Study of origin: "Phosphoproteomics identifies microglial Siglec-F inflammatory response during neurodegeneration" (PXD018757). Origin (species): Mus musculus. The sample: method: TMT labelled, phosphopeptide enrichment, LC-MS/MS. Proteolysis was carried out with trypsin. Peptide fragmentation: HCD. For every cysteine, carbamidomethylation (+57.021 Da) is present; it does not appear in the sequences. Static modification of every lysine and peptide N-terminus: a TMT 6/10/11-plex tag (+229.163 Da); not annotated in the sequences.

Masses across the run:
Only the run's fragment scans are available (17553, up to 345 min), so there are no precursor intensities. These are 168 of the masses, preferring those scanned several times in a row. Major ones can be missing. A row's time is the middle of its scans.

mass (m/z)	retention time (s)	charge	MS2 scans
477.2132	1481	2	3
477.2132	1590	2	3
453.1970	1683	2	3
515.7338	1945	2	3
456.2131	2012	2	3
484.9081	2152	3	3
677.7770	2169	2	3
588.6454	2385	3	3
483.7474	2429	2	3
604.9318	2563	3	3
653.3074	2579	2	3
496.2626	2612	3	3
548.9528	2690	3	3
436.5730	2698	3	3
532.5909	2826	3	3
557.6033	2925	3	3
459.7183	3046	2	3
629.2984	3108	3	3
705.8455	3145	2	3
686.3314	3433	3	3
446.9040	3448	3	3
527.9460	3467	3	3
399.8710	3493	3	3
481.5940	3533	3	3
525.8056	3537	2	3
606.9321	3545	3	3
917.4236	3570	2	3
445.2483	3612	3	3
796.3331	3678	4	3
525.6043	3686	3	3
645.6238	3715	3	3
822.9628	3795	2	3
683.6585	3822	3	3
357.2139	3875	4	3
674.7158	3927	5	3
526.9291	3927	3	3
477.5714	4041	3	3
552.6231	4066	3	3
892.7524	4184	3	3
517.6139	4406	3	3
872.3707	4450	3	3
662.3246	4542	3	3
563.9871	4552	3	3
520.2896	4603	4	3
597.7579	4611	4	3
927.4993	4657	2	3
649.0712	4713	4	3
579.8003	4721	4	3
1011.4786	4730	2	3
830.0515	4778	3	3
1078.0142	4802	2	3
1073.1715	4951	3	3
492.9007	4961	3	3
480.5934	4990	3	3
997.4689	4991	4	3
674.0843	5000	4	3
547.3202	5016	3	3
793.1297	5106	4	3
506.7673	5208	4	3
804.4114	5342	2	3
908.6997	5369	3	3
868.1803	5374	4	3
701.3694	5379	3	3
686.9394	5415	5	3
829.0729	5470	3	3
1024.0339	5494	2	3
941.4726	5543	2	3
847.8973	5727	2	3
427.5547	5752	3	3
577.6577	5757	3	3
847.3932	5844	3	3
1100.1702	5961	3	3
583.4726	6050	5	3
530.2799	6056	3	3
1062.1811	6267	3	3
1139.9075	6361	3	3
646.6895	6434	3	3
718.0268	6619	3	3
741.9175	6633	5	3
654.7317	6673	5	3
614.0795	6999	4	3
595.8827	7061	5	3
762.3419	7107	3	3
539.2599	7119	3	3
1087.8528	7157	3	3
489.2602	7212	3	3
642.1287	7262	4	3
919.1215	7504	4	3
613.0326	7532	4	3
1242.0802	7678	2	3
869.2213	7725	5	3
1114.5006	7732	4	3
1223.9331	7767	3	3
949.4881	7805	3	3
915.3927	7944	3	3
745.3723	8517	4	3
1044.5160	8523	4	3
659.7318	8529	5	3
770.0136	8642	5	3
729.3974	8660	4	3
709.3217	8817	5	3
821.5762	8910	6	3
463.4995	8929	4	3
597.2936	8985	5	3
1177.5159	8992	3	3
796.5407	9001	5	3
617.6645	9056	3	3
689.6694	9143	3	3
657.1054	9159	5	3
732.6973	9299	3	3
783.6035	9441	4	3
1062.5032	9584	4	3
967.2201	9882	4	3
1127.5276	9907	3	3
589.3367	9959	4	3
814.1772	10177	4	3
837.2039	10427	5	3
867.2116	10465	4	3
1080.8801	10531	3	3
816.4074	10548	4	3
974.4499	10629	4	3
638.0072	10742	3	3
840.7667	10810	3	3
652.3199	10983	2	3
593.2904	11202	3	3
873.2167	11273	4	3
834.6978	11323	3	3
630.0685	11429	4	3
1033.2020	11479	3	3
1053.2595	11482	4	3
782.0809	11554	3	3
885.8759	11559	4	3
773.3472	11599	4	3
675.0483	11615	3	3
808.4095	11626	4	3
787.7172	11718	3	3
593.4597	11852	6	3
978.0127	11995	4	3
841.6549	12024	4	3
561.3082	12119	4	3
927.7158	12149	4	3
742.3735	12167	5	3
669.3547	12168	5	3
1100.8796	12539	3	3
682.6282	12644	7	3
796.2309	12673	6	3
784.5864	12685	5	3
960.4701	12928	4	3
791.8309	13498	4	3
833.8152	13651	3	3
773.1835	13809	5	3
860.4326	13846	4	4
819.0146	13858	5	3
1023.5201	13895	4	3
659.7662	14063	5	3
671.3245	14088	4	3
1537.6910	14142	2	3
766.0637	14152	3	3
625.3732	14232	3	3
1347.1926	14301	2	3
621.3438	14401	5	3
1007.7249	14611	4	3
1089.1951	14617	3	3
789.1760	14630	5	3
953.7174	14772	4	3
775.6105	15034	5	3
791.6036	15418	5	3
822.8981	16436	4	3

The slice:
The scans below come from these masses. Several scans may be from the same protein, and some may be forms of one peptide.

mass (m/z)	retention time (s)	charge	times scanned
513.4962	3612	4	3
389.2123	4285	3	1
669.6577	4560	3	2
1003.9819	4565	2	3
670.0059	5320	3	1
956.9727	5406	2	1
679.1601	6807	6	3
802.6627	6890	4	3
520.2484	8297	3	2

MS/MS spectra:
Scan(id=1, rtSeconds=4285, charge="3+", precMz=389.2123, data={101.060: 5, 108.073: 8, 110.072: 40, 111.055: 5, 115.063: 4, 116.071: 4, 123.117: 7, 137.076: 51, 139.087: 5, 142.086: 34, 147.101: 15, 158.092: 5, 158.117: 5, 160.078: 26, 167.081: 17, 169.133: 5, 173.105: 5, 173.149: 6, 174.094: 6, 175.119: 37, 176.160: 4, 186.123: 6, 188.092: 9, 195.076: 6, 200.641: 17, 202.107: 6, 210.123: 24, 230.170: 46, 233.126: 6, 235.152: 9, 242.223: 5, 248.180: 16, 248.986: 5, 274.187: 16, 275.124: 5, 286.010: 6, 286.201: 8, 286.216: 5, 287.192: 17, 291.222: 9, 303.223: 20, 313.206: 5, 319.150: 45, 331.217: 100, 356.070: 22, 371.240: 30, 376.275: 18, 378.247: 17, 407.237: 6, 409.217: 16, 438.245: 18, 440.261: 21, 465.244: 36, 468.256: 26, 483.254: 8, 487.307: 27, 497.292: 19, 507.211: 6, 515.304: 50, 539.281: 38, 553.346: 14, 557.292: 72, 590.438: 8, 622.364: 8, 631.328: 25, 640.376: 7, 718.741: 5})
Candidate: TPSIS(ph)PVR
Confidence: 0.99
Protein: Catenin delta-2 (Ctnnd2, O35927)
Ion assignments: 331.217 b1; 515.304 b3; 230.170 tag ion; 175.119 y1; 371.240 y3; 487.307 a3; 440.261 y4-H3PO4; 303.223 a1; 497.292 b3-H2O; 274.187 y2; 553.346 y5-H3PO4; 640.376 y6-H3PO4; 186.123 y3++; 158.092 y1-NH3

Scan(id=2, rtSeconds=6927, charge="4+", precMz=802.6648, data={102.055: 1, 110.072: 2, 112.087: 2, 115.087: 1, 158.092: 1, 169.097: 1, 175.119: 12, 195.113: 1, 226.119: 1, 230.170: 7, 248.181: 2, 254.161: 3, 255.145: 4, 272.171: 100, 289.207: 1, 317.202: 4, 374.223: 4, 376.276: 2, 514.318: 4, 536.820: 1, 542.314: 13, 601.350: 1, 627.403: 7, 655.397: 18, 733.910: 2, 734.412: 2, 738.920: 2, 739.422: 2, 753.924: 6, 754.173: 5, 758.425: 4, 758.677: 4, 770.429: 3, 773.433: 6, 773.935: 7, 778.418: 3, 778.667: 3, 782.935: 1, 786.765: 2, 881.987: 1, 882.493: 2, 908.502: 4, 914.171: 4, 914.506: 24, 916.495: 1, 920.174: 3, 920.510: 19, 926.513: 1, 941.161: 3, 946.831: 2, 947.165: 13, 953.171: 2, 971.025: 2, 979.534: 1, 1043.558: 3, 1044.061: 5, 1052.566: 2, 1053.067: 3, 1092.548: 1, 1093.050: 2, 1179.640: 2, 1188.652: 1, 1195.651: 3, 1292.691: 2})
Candidate: SGPALPPEGTLARS(ph)PS(ph)IDSIQKDPR
Confidence: 0.65
Other possibilities: SGPALPPEGTLARS(ph)PSIDS(ph)IQKDPR (confidence 0.25); anything else (confidence 0.10)
Protein: Catenin delta-2 (Ctnnd2, O35927)
Ion assignments, taking the likeliest candidate: 272.171 y2; 655.397 b5; 542.314 b4; 175.119 y1; 230.170 tag ion; 627.403 a5; 773.935 b14-H3PO4++ M+1; 773.433 b14-H3PO4++; 255.145 y2-NH3; 374.223 b2; 317.202 b1; 514.318 a4; 254.161 y2-H2O; 734.412 y11-H3PO4++ M+1; 739.422 b13++ M+1; 738.920 b13++; 112.087 immonium R-NH3; 733.910 y11-H3PO4++; 536.820 y7++; 102.055 immonium E; 195.113 int. PP; 226.119 int. GPA; 158.092 y1-NH3; 289.207 a1; 169.097 int. PA; 601.350 int. QKD

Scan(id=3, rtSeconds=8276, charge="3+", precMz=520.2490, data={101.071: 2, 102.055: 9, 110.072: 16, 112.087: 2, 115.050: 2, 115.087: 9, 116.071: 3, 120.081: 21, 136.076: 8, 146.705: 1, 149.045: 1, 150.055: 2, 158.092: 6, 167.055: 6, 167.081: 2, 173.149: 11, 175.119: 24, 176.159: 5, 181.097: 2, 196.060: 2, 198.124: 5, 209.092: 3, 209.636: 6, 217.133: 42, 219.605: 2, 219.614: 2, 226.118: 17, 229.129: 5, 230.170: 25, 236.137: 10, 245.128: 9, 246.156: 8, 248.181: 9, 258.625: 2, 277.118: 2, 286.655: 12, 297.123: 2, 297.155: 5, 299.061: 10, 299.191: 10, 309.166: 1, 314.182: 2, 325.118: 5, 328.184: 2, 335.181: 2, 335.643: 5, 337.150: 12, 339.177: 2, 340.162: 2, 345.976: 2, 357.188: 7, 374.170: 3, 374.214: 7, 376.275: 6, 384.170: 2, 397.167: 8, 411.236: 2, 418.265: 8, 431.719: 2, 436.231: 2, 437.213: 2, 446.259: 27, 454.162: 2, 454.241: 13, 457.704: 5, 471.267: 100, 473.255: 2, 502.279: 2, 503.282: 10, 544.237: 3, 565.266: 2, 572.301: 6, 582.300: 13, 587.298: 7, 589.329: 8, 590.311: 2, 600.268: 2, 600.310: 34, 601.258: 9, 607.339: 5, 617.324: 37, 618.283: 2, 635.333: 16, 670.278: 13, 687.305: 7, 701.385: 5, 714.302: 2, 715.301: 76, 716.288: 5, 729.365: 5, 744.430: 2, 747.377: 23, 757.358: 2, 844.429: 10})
Candidate: S(ph)FGNPFEPQAR
Confidence: 0.99
Protein: Calcium/calmodulin-dependent protein kinase kinase 1 (Camkk1, Q8VBY2)
Ion assignments: 471.267 y4; 715.301 b4; 217.133 int. PF-CO; 617.324 b4-H3PO4; 600.310 y5; 446.259 b2-H3PO4; 230.170 tag ion; 175.119 y1; 747.377 y6; 120.081 immonium F; 226.118 int. PQ; 582.300 y5-H2O; 454.241 y4-NH3; 844.429 y7; 503.282 b3-H3PO4; 236.137 y4++; 245.128 int. PF; 102.055 immonium E; 601.258 b3; 397.167 b1; 246.156 y2; 357.188 y3-NH3; 374.214 y3; 687.305 a4; 158.092 y1-NH3; 198.124 int. PQ-CO; 297.155 int. PQA; 729.365 y6-H2O; 229.129 y2-NH3; 374.170 int. PFE; 544.237 b2; 101.071 immonium Q; 112.087 immonium R-NH3; 277.118 int. FE

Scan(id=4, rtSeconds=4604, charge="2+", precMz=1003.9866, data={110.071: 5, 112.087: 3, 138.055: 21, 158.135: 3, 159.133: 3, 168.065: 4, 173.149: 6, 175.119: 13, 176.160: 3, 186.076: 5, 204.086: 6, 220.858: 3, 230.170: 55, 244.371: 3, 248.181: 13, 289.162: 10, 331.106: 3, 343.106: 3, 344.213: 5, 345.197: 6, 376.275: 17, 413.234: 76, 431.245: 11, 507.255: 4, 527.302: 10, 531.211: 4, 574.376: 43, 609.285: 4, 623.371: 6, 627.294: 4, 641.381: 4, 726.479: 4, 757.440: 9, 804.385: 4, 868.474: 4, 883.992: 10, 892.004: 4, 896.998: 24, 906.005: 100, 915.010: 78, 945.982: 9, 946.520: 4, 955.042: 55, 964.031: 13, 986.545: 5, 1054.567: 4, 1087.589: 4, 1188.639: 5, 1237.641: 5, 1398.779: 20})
Candidate: GGS(ph)PLTTTQGGS(ph)PTK
Confidence: 0.99
Protein: Catenin delta-2 (Ctnnd2, O35927)
Ion assignments: 413.234 b3-H3PO4; 230.170 tag ion; 574.376 y3; 1398.779 y12-H3PO4; 376.275 y1; 757.440 y6-H3PO4; 623.371 b5-H3PO4; 986.545 y8-H3PO4; 1188.639 y10-H3PO4; 344.213 b2; 1054.567 b9-H3PO4; 1087.589 y9-H3PO4; 804.385 b6-H2O

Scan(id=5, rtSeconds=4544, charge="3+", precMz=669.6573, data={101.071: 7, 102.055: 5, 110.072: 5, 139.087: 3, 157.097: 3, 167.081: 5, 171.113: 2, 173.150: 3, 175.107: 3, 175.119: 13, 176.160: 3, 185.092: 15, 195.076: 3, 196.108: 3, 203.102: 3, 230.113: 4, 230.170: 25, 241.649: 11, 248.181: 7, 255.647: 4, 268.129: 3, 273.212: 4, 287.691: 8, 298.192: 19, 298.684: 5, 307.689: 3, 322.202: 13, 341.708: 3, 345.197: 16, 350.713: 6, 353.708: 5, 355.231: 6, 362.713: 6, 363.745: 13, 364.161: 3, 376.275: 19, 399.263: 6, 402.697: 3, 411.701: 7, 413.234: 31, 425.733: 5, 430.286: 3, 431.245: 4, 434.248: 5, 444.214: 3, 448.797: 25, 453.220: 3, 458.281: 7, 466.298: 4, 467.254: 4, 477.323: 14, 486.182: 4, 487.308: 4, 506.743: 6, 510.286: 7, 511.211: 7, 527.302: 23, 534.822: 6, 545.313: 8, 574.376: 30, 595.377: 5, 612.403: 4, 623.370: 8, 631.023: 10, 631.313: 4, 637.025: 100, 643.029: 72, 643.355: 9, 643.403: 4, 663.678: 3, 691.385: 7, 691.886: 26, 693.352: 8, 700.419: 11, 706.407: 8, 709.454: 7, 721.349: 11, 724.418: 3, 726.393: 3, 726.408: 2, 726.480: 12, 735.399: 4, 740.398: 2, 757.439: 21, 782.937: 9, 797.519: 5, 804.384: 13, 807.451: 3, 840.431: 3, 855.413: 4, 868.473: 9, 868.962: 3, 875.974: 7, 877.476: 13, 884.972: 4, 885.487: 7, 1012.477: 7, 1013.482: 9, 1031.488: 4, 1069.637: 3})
Candidate: GGS(ph)PLTTTQGGS(ph)PTK
Confidence: 0.99
Protein: Catenin delta-2 (Ctnnd2, O35927)
Ion assignments: 413.234 b3-H3PO4; 574.376 y3; 230.170 tag ion; 757.439 y6-H3PO4; 376.275 y1; 477.323 y2; 804.384 b6-H2O; 322.202 y4-H3PO4++; 721.349 b5; 700.419 y5-H3PO4; 693.352 a5; 623.370 b5-H3PO4; 287.691 y3++; 101.071 immonium Q; 511.211 b3; 510.286 b4-H3PO4; 350.713 y5-H3PO4++; 643.403 y4-H3PO4; 855.413 y6; 724.418 b6-H3PO4

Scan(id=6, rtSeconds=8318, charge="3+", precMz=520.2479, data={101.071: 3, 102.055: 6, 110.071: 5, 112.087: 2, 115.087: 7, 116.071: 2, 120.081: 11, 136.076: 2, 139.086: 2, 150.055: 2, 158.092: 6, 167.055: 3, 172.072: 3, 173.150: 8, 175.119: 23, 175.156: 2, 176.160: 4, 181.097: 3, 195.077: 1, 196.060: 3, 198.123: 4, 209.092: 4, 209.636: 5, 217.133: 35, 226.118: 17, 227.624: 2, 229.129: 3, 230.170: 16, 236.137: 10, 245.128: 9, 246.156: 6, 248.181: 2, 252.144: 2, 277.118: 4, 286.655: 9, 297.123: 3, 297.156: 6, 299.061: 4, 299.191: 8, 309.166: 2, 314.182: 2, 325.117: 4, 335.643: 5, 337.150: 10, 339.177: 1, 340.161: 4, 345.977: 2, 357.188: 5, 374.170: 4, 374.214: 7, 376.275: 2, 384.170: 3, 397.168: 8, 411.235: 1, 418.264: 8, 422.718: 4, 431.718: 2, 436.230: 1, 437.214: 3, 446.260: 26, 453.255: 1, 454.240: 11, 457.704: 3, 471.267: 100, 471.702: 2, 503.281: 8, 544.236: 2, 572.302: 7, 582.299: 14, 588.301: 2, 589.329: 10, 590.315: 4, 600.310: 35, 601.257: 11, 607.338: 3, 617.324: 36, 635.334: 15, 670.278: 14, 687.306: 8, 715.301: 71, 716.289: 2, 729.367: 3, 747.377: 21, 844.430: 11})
The same precursor as scan 3. Shared peaks include scan 3's y1, y2, y3, y4, y4++, y5, y6 and y7.
Candidate: S(ph)FGNPFEPQAR
Confidence: 0.99
Protein: Calcium/calmodulin-dependent protein kinase kinase 1 (Camkk1, Q8VBY2)
Ion assignments: 471.267 y4; 715.301 b4; 617.324 b4-H3PO4; 600.310 y5; 217.133 int. PF-CO; 446.260 b2-H3PO4; 175.119 y1; 747.377 y6; 226.118 int. PQ; 230.170 tag ion; 582.299 y5-H2O; 454.240 y4-NH3; 844.430 y7; 601.257 b3; 120.081 immonium F; 236.137 y4++; 245.128 int. PF; 397.168 b1; 503.281 b3-H3PO4; 687.306 a4; 374.214 y3; 158.092 y1-NH3; 246.156 y2; 297.156 int. PQA; 102.055 immonium E; 357.188 y3-NH3; 422.718 y7++; 374.170 int. PFE; 198.123 int. PQ-CO; 277.118 int. FE; 172.072 int. GN; 729.367 y6-H2O; 229.129 y2-NH3; 101.071 immonium Q; 544.236 b2; 112.087 immonium R-NH3; 227.624 y4-NH3++; 453.255 y4-H2O

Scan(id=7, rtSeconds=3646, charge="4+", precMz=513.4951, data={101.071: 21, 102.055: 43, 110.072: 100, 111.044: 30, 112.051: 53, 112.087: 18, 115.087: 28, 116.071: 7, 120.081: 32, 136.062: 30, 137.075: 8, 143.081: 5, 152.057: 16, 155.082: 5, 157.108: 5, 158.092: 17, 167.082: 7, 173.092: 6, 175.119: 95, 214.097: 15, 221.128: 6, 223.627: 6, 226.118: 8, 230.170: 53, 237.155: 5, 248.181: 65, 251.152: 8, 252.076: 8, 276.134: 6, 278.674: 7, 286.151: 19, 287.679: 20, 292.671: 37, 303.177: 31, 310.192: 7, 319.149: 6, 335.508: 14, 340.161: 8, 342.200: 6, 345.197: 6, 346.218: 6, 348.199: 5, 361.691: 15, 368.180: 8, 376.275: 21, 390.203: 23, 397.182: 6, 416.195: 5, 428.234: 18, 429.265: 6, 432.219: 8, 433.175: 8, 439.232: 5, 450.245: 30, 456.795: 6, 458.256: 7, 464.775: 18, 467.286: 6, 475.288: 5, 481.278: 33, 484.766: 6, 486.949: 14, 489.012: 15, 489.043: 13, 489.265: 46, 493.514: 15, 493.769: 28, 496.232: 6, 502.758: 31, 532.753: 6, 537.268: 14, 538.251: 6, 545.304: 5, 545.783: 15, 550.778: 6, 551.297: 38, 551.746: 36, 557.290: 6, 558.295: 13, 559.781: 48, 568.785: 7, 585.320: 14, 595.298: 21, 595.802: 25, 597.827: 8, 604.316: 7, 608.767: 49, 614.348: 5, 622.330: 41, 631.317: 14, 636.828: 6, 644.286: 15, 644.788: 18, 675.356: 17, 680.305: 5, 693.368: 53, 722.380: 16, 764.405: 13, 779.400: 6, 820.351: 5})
Candidate: T(ph)GSQHGPQNAAAATFQR
Confidence: 0.60
Other possibilities: TGS(ph)QHGPQNAAAATFQR (confidence 0.40)
Protein: Catenin delta-2 (Ctnnd2, O35927)
Ion assignments, taking the likeliest candidate: 110.072 immonium H; 175.119 y1; 230.170 tag ion; 693.368 y6; 608.767 b9++; 559.781 b9-H3PO4++; 622.330 y5; 551.297 y4; 551.746 b8++; 120.081 immonium F; 502.758 b8-H3PO4++; 303.177 y2; 450.245 y3; 115.087 int. AA-CO; 595.802 b10-H3PO4++ M+1; 390.203 b6-H3PO4++; 595.298 b10-H3PO4++; 101.071 immonium Q; 286.151 y2-NH3; 112.087 immonium R-NH3; 644.788 b10++ M+1; 675.356 y6-H2O; 158.092 y1-NH3; 722.380 b5-H3PO4; 361.691 b5-H3PO4++; 644.286 b10++; 585.320 b4-H3PO4; 764.405 y7; 340.161 int. PQN; 226.118 int. PQ; 604.316 y5-H2O; 173.092 int. AT; 779.400 b6-H3PO4; 276.134 int. FQ; 397.182 int. GPQN; 155.082 int. GP; 820.351 b5; 157.108 y1-H2O; 143.081 int. AA

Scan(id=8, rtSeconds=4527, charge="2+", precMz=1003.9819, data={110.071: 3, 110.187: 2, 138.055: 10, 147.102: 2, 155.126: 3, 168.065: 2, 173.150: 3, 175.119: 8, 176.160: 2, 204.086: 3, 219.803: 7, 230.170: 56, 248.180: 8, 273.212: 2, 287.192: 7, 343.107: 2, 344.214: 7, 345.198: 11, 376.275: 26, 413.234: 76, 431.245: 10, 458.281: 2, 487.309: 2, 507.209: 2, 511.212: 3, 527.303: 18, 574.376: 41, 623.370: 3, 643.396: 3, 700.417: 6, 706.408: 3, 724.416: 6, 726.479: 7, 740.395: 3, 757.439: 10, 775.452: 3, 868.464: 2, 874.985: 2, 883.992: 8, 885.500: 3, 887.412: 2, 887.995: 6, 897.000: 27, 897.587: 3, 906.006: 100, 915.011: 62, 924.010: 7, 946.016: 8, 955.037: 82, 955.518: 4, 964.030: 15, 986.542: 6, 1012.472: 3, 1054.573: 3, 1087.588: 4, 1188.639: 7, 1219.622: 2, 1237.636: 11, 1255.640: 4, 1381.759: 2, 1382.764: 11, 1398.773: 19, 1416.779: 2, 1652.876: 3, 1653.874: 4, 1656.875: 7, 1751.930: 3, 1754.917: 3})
Same neutral mass as scan 5, at another charge and at about the same time. The peaks in common include that scan's b3, y1 and y3.
Candidate: GGS(ph)PLTTTQGGS(ph)PTK
Confidence: 0.98
Protein: Catenin delta-2 (Ctnnd2, O35927)
Ion assignments: 413.234 b3-H3PO4; 230.170 tag ion; 574.376 y3; 376.275 y1; 1398.773 y12-H3PO4; 757.439 y6-H3PO4; 287.192 b1; 344.214 b2; 1188.639 y10-H3PO4; 700.417 y5-H3PO4; 986.542 y8-H3PO4; 724.416 b6-H3PO4; 1087.588 y9-H3PO4; 1054.573 b9-H3PO4; 511.212 b3; 643.396 y4-H3PO4; 623.370 b5-H3PO4; 885.500 y7-H3PO4

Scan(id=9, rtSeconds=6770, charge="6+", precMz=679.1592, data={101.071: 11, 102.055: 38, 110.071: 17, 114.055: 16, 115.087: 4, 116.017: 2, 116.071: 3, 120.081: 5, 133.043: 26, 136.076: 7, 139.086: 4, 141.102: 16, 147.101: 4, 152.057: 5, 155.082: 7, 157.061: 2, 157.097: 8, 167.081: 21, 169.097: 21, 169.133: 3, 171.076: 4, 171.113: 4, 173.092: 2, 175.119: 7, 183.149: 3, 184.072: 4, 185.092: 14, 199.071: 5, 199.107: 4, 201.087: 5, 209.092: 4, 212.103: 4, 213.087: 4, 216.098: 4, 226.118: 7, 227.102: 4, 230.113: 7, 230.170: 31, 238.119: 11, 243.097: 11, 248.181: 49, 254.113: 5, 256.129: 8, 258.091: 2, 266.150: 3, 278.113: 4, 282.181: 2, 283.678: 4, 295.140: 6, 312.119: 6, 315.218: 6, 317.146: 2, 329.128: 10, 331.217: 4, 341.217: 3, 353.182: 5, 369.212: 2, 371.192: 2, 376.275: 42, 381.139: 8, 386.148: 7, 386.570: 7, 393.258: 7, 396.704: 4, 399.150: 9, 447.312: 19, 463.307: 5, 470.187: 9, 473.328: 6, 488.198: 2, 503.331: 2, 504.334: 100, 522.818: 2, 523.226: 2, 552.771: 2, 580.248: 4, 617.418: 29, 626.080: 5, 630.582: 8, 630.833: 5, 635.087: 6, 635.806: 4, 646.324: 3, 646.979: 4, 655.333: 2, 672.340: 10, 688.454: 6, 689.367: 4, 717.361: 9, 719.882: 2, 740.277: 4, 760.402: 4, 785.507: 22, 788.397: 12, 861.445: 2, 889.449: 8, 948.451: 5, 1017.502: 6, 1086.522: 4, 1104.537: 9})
Candidate: none found

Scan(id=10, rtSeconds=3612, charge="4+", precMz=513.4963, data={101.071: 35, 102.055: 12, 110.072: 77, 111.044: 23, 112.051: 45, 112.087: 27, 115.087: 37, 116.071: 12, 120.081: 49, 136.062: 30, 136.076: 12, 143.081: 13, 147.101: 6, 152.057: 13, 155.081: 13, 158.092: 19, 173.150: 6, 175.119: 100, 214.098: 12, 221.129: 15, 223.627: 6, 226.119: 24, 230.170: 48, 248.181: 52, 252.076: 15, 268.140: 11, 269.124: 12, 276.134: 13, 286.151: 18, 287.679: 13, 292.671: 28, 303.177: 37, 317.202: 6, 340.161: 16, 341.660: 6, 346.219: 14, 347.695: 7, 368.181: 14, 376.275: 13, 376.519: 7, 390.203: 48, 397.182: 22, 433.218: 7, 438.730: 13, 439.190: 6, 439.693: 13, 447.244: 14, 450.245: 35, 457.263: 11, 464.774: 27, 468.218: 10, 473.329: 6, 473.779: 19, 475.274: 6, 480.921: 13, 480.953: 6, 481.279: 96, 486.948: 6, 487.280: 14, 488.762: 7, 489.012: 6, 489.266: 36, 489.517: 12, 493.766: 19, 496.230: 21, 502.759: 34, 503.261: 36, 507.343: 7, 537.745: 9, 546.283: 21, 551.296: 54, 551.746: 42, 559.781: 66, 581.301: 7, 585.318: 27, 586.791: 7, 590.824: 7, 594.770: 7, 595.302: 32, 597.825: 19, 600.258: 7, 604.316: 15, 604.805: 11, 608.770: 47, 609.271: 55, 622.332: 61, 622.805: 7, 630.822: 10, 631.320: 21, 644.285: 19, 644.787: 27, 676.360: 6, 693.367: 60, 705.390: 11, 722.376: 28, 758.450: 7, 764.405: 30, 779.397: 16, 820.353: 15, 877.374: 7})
Candidate: T(ph)GSQHGPQNAAAATFQR
Confidence: 0.70
Other possibilities: TGS(ph)QHGPQNAAAATFQR (confidence 0.30)
Protein: Catenin delta-2 (Ctnnd2, O35927)
Ion assignments, taking the likeliest candidate: 175.119 y1; 110.072 immonium H; 559.781 b9-H3PO4++; 622.332 y5; 693.367 y6; 609.271 b9++ M+1; 551.296 y4; 120.081 immonium F; 390.203 b6-H3PO4++; 230.170 tag ion; 608.770 b9++; 551.746 b8++; 115.087 int. AA-CO; 303.177 y2; 503.261 b8-H3PO4++ M+1; 450.245 y3; 101.071 immonium Q; 502.759 b8-H3PO4++; 595.302 b10-H3PO4++; 764.405 y7; 722.376 b5-H3PO4; 585.318 b4-H3PO4; 644.787 b10++ M+1; 112.087 immonium R-NH3; 226.119 int. PQ; 397.182 int. GPQN; 644.285 b10++; 158.092 y1-NH3; 286.151 y2-NH3; 340.161 int. PQN; 779.397 b6-H3PO4; 820.353 b5; 604.316 y5-H2O; 143.081 int. AA; 276.134 int. FQ; 155.081 int. GP; 438.730 b7-H3PO4++; 457.263 b3-H3PO4; 630.822 b11-H3PO4++; 600.258 b9-NH3++; 877.374 b6; 433.218 y3-NH3; 439.190 b6++

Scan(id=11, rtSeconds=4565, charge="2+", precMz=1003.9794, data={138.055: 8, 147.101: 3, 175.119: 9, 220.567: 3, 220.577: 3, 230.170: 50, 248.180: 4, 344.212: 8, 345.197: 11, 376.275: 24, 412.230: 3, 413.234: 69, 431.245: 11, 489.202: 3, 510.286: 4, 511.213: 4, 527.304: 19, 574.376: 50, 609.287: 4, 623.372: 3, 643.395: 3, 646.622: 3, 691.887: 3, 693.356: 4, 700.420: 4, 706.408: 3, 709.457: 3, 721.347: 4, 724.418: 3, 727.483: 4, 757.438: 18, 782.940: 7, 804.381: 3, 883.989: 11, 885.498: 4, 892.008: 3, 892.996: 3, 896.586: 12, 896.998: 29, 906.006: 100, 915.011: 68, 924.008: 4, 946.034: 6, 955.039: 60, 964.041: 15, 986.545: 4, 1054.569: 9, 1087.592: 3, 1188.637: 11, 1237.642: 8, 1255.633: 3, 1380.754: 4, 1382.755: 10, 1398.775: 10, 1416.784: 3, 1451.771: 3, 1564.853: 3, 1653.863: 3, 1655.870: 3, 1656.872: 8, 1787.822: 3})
The same precursor as scan 8. Recurring here: that scan's b2, b3, y1 and y3.
Candidate: GGS(ph)PLTTTQGGS(ph)PTK
Confidence: 0.98
Protein: Catenin delta-2 (Ctnnd2, O35927)
Ion assignments: 413.234 b3-H3PO4; 230.170 tag ion; 574.376 y3; 376.275 y1; 757.438 y6-H3PO4; 1188.637 y10-H3PO4; 1398.775 y12-H3PO4; 1054.569 b9-H3PO4; 344.212 b2; 986.545 y8-H3PO4; 510.286 b4-H3PO4; 700.420 y5-H3PO4; 693.356 a5; 721.347 b5; 885.498 y7-H3PO4; 511.213 b3; 804.381 b6-H2O; 724.418 b6-H3PO4; 643.395 y4-H3PO4; 623.372 b5-H3PO4; 1087.592 y9-H3PO4

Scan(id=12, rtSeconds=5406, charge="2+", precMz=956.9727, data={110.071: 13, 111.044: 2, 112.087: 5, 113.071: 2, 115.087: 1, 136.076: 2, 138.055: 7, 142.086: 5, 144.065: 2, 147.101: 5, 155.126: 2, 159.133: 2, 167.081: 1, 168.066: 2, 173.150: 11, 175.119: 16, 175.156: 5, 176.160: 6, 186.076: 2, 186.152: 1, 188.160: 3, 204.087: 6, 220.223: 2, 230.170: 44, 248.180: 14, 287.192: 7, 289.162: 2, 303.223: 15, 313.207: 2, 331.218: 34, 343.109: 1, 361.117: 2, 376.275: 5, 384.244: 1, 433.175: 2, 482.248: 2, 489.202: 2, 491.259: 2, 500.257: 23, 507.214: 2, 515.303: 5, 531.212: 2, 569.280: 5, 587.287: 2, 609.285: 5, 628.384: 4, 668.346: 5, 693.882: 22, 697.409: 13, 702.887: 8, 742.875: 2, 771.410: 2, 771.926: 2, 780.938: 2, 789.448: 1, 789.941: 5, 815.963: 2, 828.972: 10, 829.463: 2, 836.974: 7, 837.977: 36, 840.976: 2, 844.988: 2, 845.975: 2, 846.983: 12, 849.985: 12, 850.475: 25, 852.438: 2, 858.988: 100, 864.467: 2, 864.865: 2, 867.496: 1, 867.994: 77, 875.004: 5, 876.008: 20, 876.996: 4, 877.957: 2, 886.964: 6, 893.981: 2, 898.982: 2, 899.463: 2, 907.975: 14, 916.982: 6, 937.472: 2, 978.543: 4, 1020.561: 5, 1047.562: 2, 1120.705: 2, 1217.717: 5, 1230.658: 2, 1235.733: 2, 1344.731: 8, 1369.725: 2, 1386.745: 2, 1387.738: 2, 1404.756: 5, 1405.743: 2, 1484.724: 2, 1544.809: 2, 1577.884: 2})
Compared with scan 1, this peptide measures about 747.32 Da heavier. Recurring here: that scan's b1, b3 and y1.
Candidate: TPSIS(ph)PVRVS(ph)PNNR
Confidence: 0.99
Protein: Catenin delta-2 (Ctnnd2, O35927)
Ion assignments: 230.170 tag ion; 331.218 b1; 500.257 y4; 175.119 y1; 303.223 a1; 907.975 prec-H3PO4++; 697.409 b5-H3PO4; 1020.561 y9-H3PO4; 112.087 immonium R-NH3; 569.280 y5-H3PO4; 515.303 b3; 668.346 y6-H3PO4; 628.384 b4; 289.162 y2; 1484.724 y13-H3PO4; 482.248 y4-H2O; 742.875 y13-H3PO4++

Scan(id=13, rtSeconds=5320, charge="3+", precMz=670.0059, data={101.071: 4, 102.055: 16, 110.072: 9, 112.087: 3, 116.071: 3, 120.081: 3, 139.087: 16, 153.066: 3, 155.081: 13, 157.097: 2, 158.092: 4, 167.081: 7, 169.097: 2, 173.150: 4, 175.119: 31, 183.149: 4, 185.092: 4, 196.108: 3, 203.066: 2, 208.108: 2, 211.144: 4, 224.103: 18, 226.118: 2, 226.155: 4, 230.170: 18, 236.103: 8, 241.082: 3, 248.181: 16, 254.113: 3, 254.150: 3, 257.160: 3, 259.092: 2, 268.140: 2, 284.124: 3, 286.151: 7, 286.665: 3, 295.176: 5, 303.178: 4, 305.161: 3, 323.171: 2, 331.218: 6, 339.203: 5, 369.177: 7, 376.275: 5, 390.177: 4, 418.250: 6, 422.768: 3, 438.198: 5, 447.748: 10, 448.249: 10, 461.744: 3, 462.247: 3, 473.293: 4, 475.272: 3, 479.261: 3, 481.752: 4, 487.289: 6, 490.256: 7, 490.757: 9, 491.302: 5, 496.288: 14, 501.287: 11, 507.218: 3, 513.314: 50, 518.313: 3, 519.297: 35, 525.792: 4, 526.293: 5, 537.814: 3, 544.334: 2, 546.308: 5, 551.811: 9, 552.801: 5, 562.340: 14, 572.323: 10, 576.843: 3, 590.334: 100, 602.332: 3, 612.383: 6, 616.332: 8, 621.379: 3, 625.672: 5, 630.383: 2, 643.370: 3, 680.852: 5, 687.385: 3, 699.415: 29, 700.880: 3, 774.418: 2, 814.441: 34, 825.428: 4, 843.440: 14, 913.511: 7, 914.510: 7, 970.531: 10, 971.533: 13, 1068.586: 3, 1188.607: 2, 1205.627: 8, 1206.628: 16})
Candidate: TSTAPSS(ph)PGVDSVPLQR
Confidence: 0.95
Protein: Catenin delta-2 (Ctnnd2, O35927)
Ion assignments: 590.334 b4; 513.314 y4; 519.297 b3; 814.441 y7; 175.119 y1; 699.415 y6; 230.170 tag ion; 562.340 a4; 496.288 y4-NH3; 843.440 b7-H3PO4; 155.081 int. PG; 501.287 b3-H2O; 970.531 y9; 448.249 y8-H2O++; 572.323 b4-H2O; 914.510 y8 M+1; 286.151 y2-NH3; 913.511 y8; 369.177 int. PGVD; 167.081 int. PS-H2O; 612.383 y5; 331.218 b1; 418.250 b2; 339.203 int. PLQ; 491.302 a3; 303.178 y2; 101.071 immonium Q; 183.149 int. PL-CO; 158.092 y1-NH3; 211.144 int. PL; 185.092 int. PS; 257.160 y4++; 112.087 immonium R-NH3; 687.385 b5; 254.150 int. PGV; 774.418 b6; 169.097 int. AP; 203.066 int. DS; 157.097 int. GV

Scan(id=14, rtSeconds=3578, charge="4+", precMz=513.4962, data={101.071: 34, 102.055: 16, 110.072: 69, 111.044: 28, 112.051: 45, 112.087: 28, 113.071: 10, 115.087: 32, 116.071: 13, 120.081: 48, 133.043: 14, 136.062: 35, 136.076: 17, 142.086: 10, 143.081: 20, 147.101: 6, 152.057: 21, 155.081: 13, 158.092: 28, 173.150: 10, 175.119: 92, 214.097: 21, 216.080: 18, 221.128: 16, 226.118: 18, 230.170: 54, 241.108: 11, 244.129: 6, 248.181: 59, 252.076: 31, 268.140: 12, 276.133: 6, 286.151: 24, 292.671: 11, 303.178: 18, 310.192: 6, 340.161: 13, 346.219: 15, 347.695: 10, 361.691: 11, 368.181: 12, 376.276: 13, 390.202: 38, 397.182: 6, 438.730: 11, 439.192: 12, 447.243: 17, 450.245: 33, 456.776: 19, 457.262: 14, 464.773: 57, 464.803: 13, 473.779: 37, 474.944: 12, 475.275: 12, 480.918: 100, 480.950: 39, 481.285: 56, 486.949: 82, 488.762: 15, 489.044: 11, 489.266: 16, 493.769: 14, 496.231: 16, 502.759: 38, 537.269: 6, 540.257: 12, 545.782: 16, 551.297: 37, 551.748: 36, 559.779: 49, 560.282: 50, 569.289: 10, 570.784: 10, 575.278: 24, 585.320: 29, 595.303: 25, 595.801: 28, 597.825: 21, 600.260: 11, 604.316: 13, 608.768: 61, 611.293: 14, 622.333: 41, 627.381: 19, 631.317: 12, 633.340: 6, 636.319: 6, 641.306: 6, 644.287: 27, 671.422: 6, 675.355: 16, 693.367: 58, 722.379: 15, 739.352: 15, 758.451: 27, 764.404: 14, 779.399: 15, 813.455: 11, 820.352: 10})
Candidate: T(ph)GSQHGPQNAAAATFQR
Confidence: 0.65
Other possibilities: TGS(ph)QHGPQNAAAATFQR (confidence 0.30)
Protein: Catenin delta-2 (Ctnnd2, O35927)
Ion assignments, taking the likeliest candidate: 175.119 y1; 110.072 immonium H; 608.768 b9++; 693.367 y6; 230.170 tag ion; 560.282 b9-H3PO4++ M+1; 559.779 b9-H3PO4++; 120.081 immonium F; 622.333 y5; 502.759 b8-H3PO4++; 390.202 b6-H3PO4++; 551.297 y4; 551.748 b8++; 101.071 immonium Q; 450.245 y3; 585.320 b4-H3PO4; 158.092 y1-NH3; 112.087 immonium R-NH3; 595.801 b10-H3PO4++ M+1; 644.287 b10++; 595.303 b10-H3PO4++; 286.151 y2-NH3; 303.178 y2; 226.118 int. AAT-H2O; 675.355 y6-H2O; 779.399 b6-H3PO4; 722.379 b5-H3PO4; 457.262 b3-H3PO4; 764.404 y7; 604.316 y5-H2O; 340.161 int. PQN; 439.192 b6++; 438.730 b7-H3PO4++; 600.260 b9-NH3++; 361.691 b5-H3PO4++; 820.352 b5; 397.182 int. GPQN; 244.129 int. AAT

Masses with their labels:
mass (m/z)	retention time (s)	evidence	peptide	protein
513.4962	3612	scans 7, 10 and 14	T(ph)GSQHGPQNAAAATFQR (site uncertain)	Ctnnd2
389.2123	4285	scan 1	TPSIS(ph)PVR	Ctnnd2
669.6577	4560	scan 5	GGS(ph)PLTTTQGGS(ph)PTK	Ctnnd2
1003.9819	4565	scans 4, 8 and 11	GGS(ph)PLTTTQGGS(ph)PTK	Ctnnd2
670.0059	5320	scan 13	TSTAPSS(ph)PGVDSVPLQR	Ctnnd2
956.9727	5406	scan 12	TPSIS(ph)PVRVS(ph)PNNR	Ctnnd2
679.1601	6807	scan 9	not assigned	-
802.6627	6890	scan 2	SGPALPPEGTLARS(ph)PS(ph)IDSIQKDPR (site uncertain)	Ctnnd2
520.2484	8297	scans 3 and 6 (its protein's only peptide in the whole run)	S(ph)FGNPFEPQAR	Camkk1 (rests on one peptide)

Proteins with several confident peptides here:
- Scans 1, 2, 4, 5, 7, 8, 10, 11, 12, 13 and 14: 6 peptides of Catenin delta-2 (Ctnnd2, O35927). These scans cover residues 262-276, 452-485, 516-540 and 1078-1091 of its 1247 residues.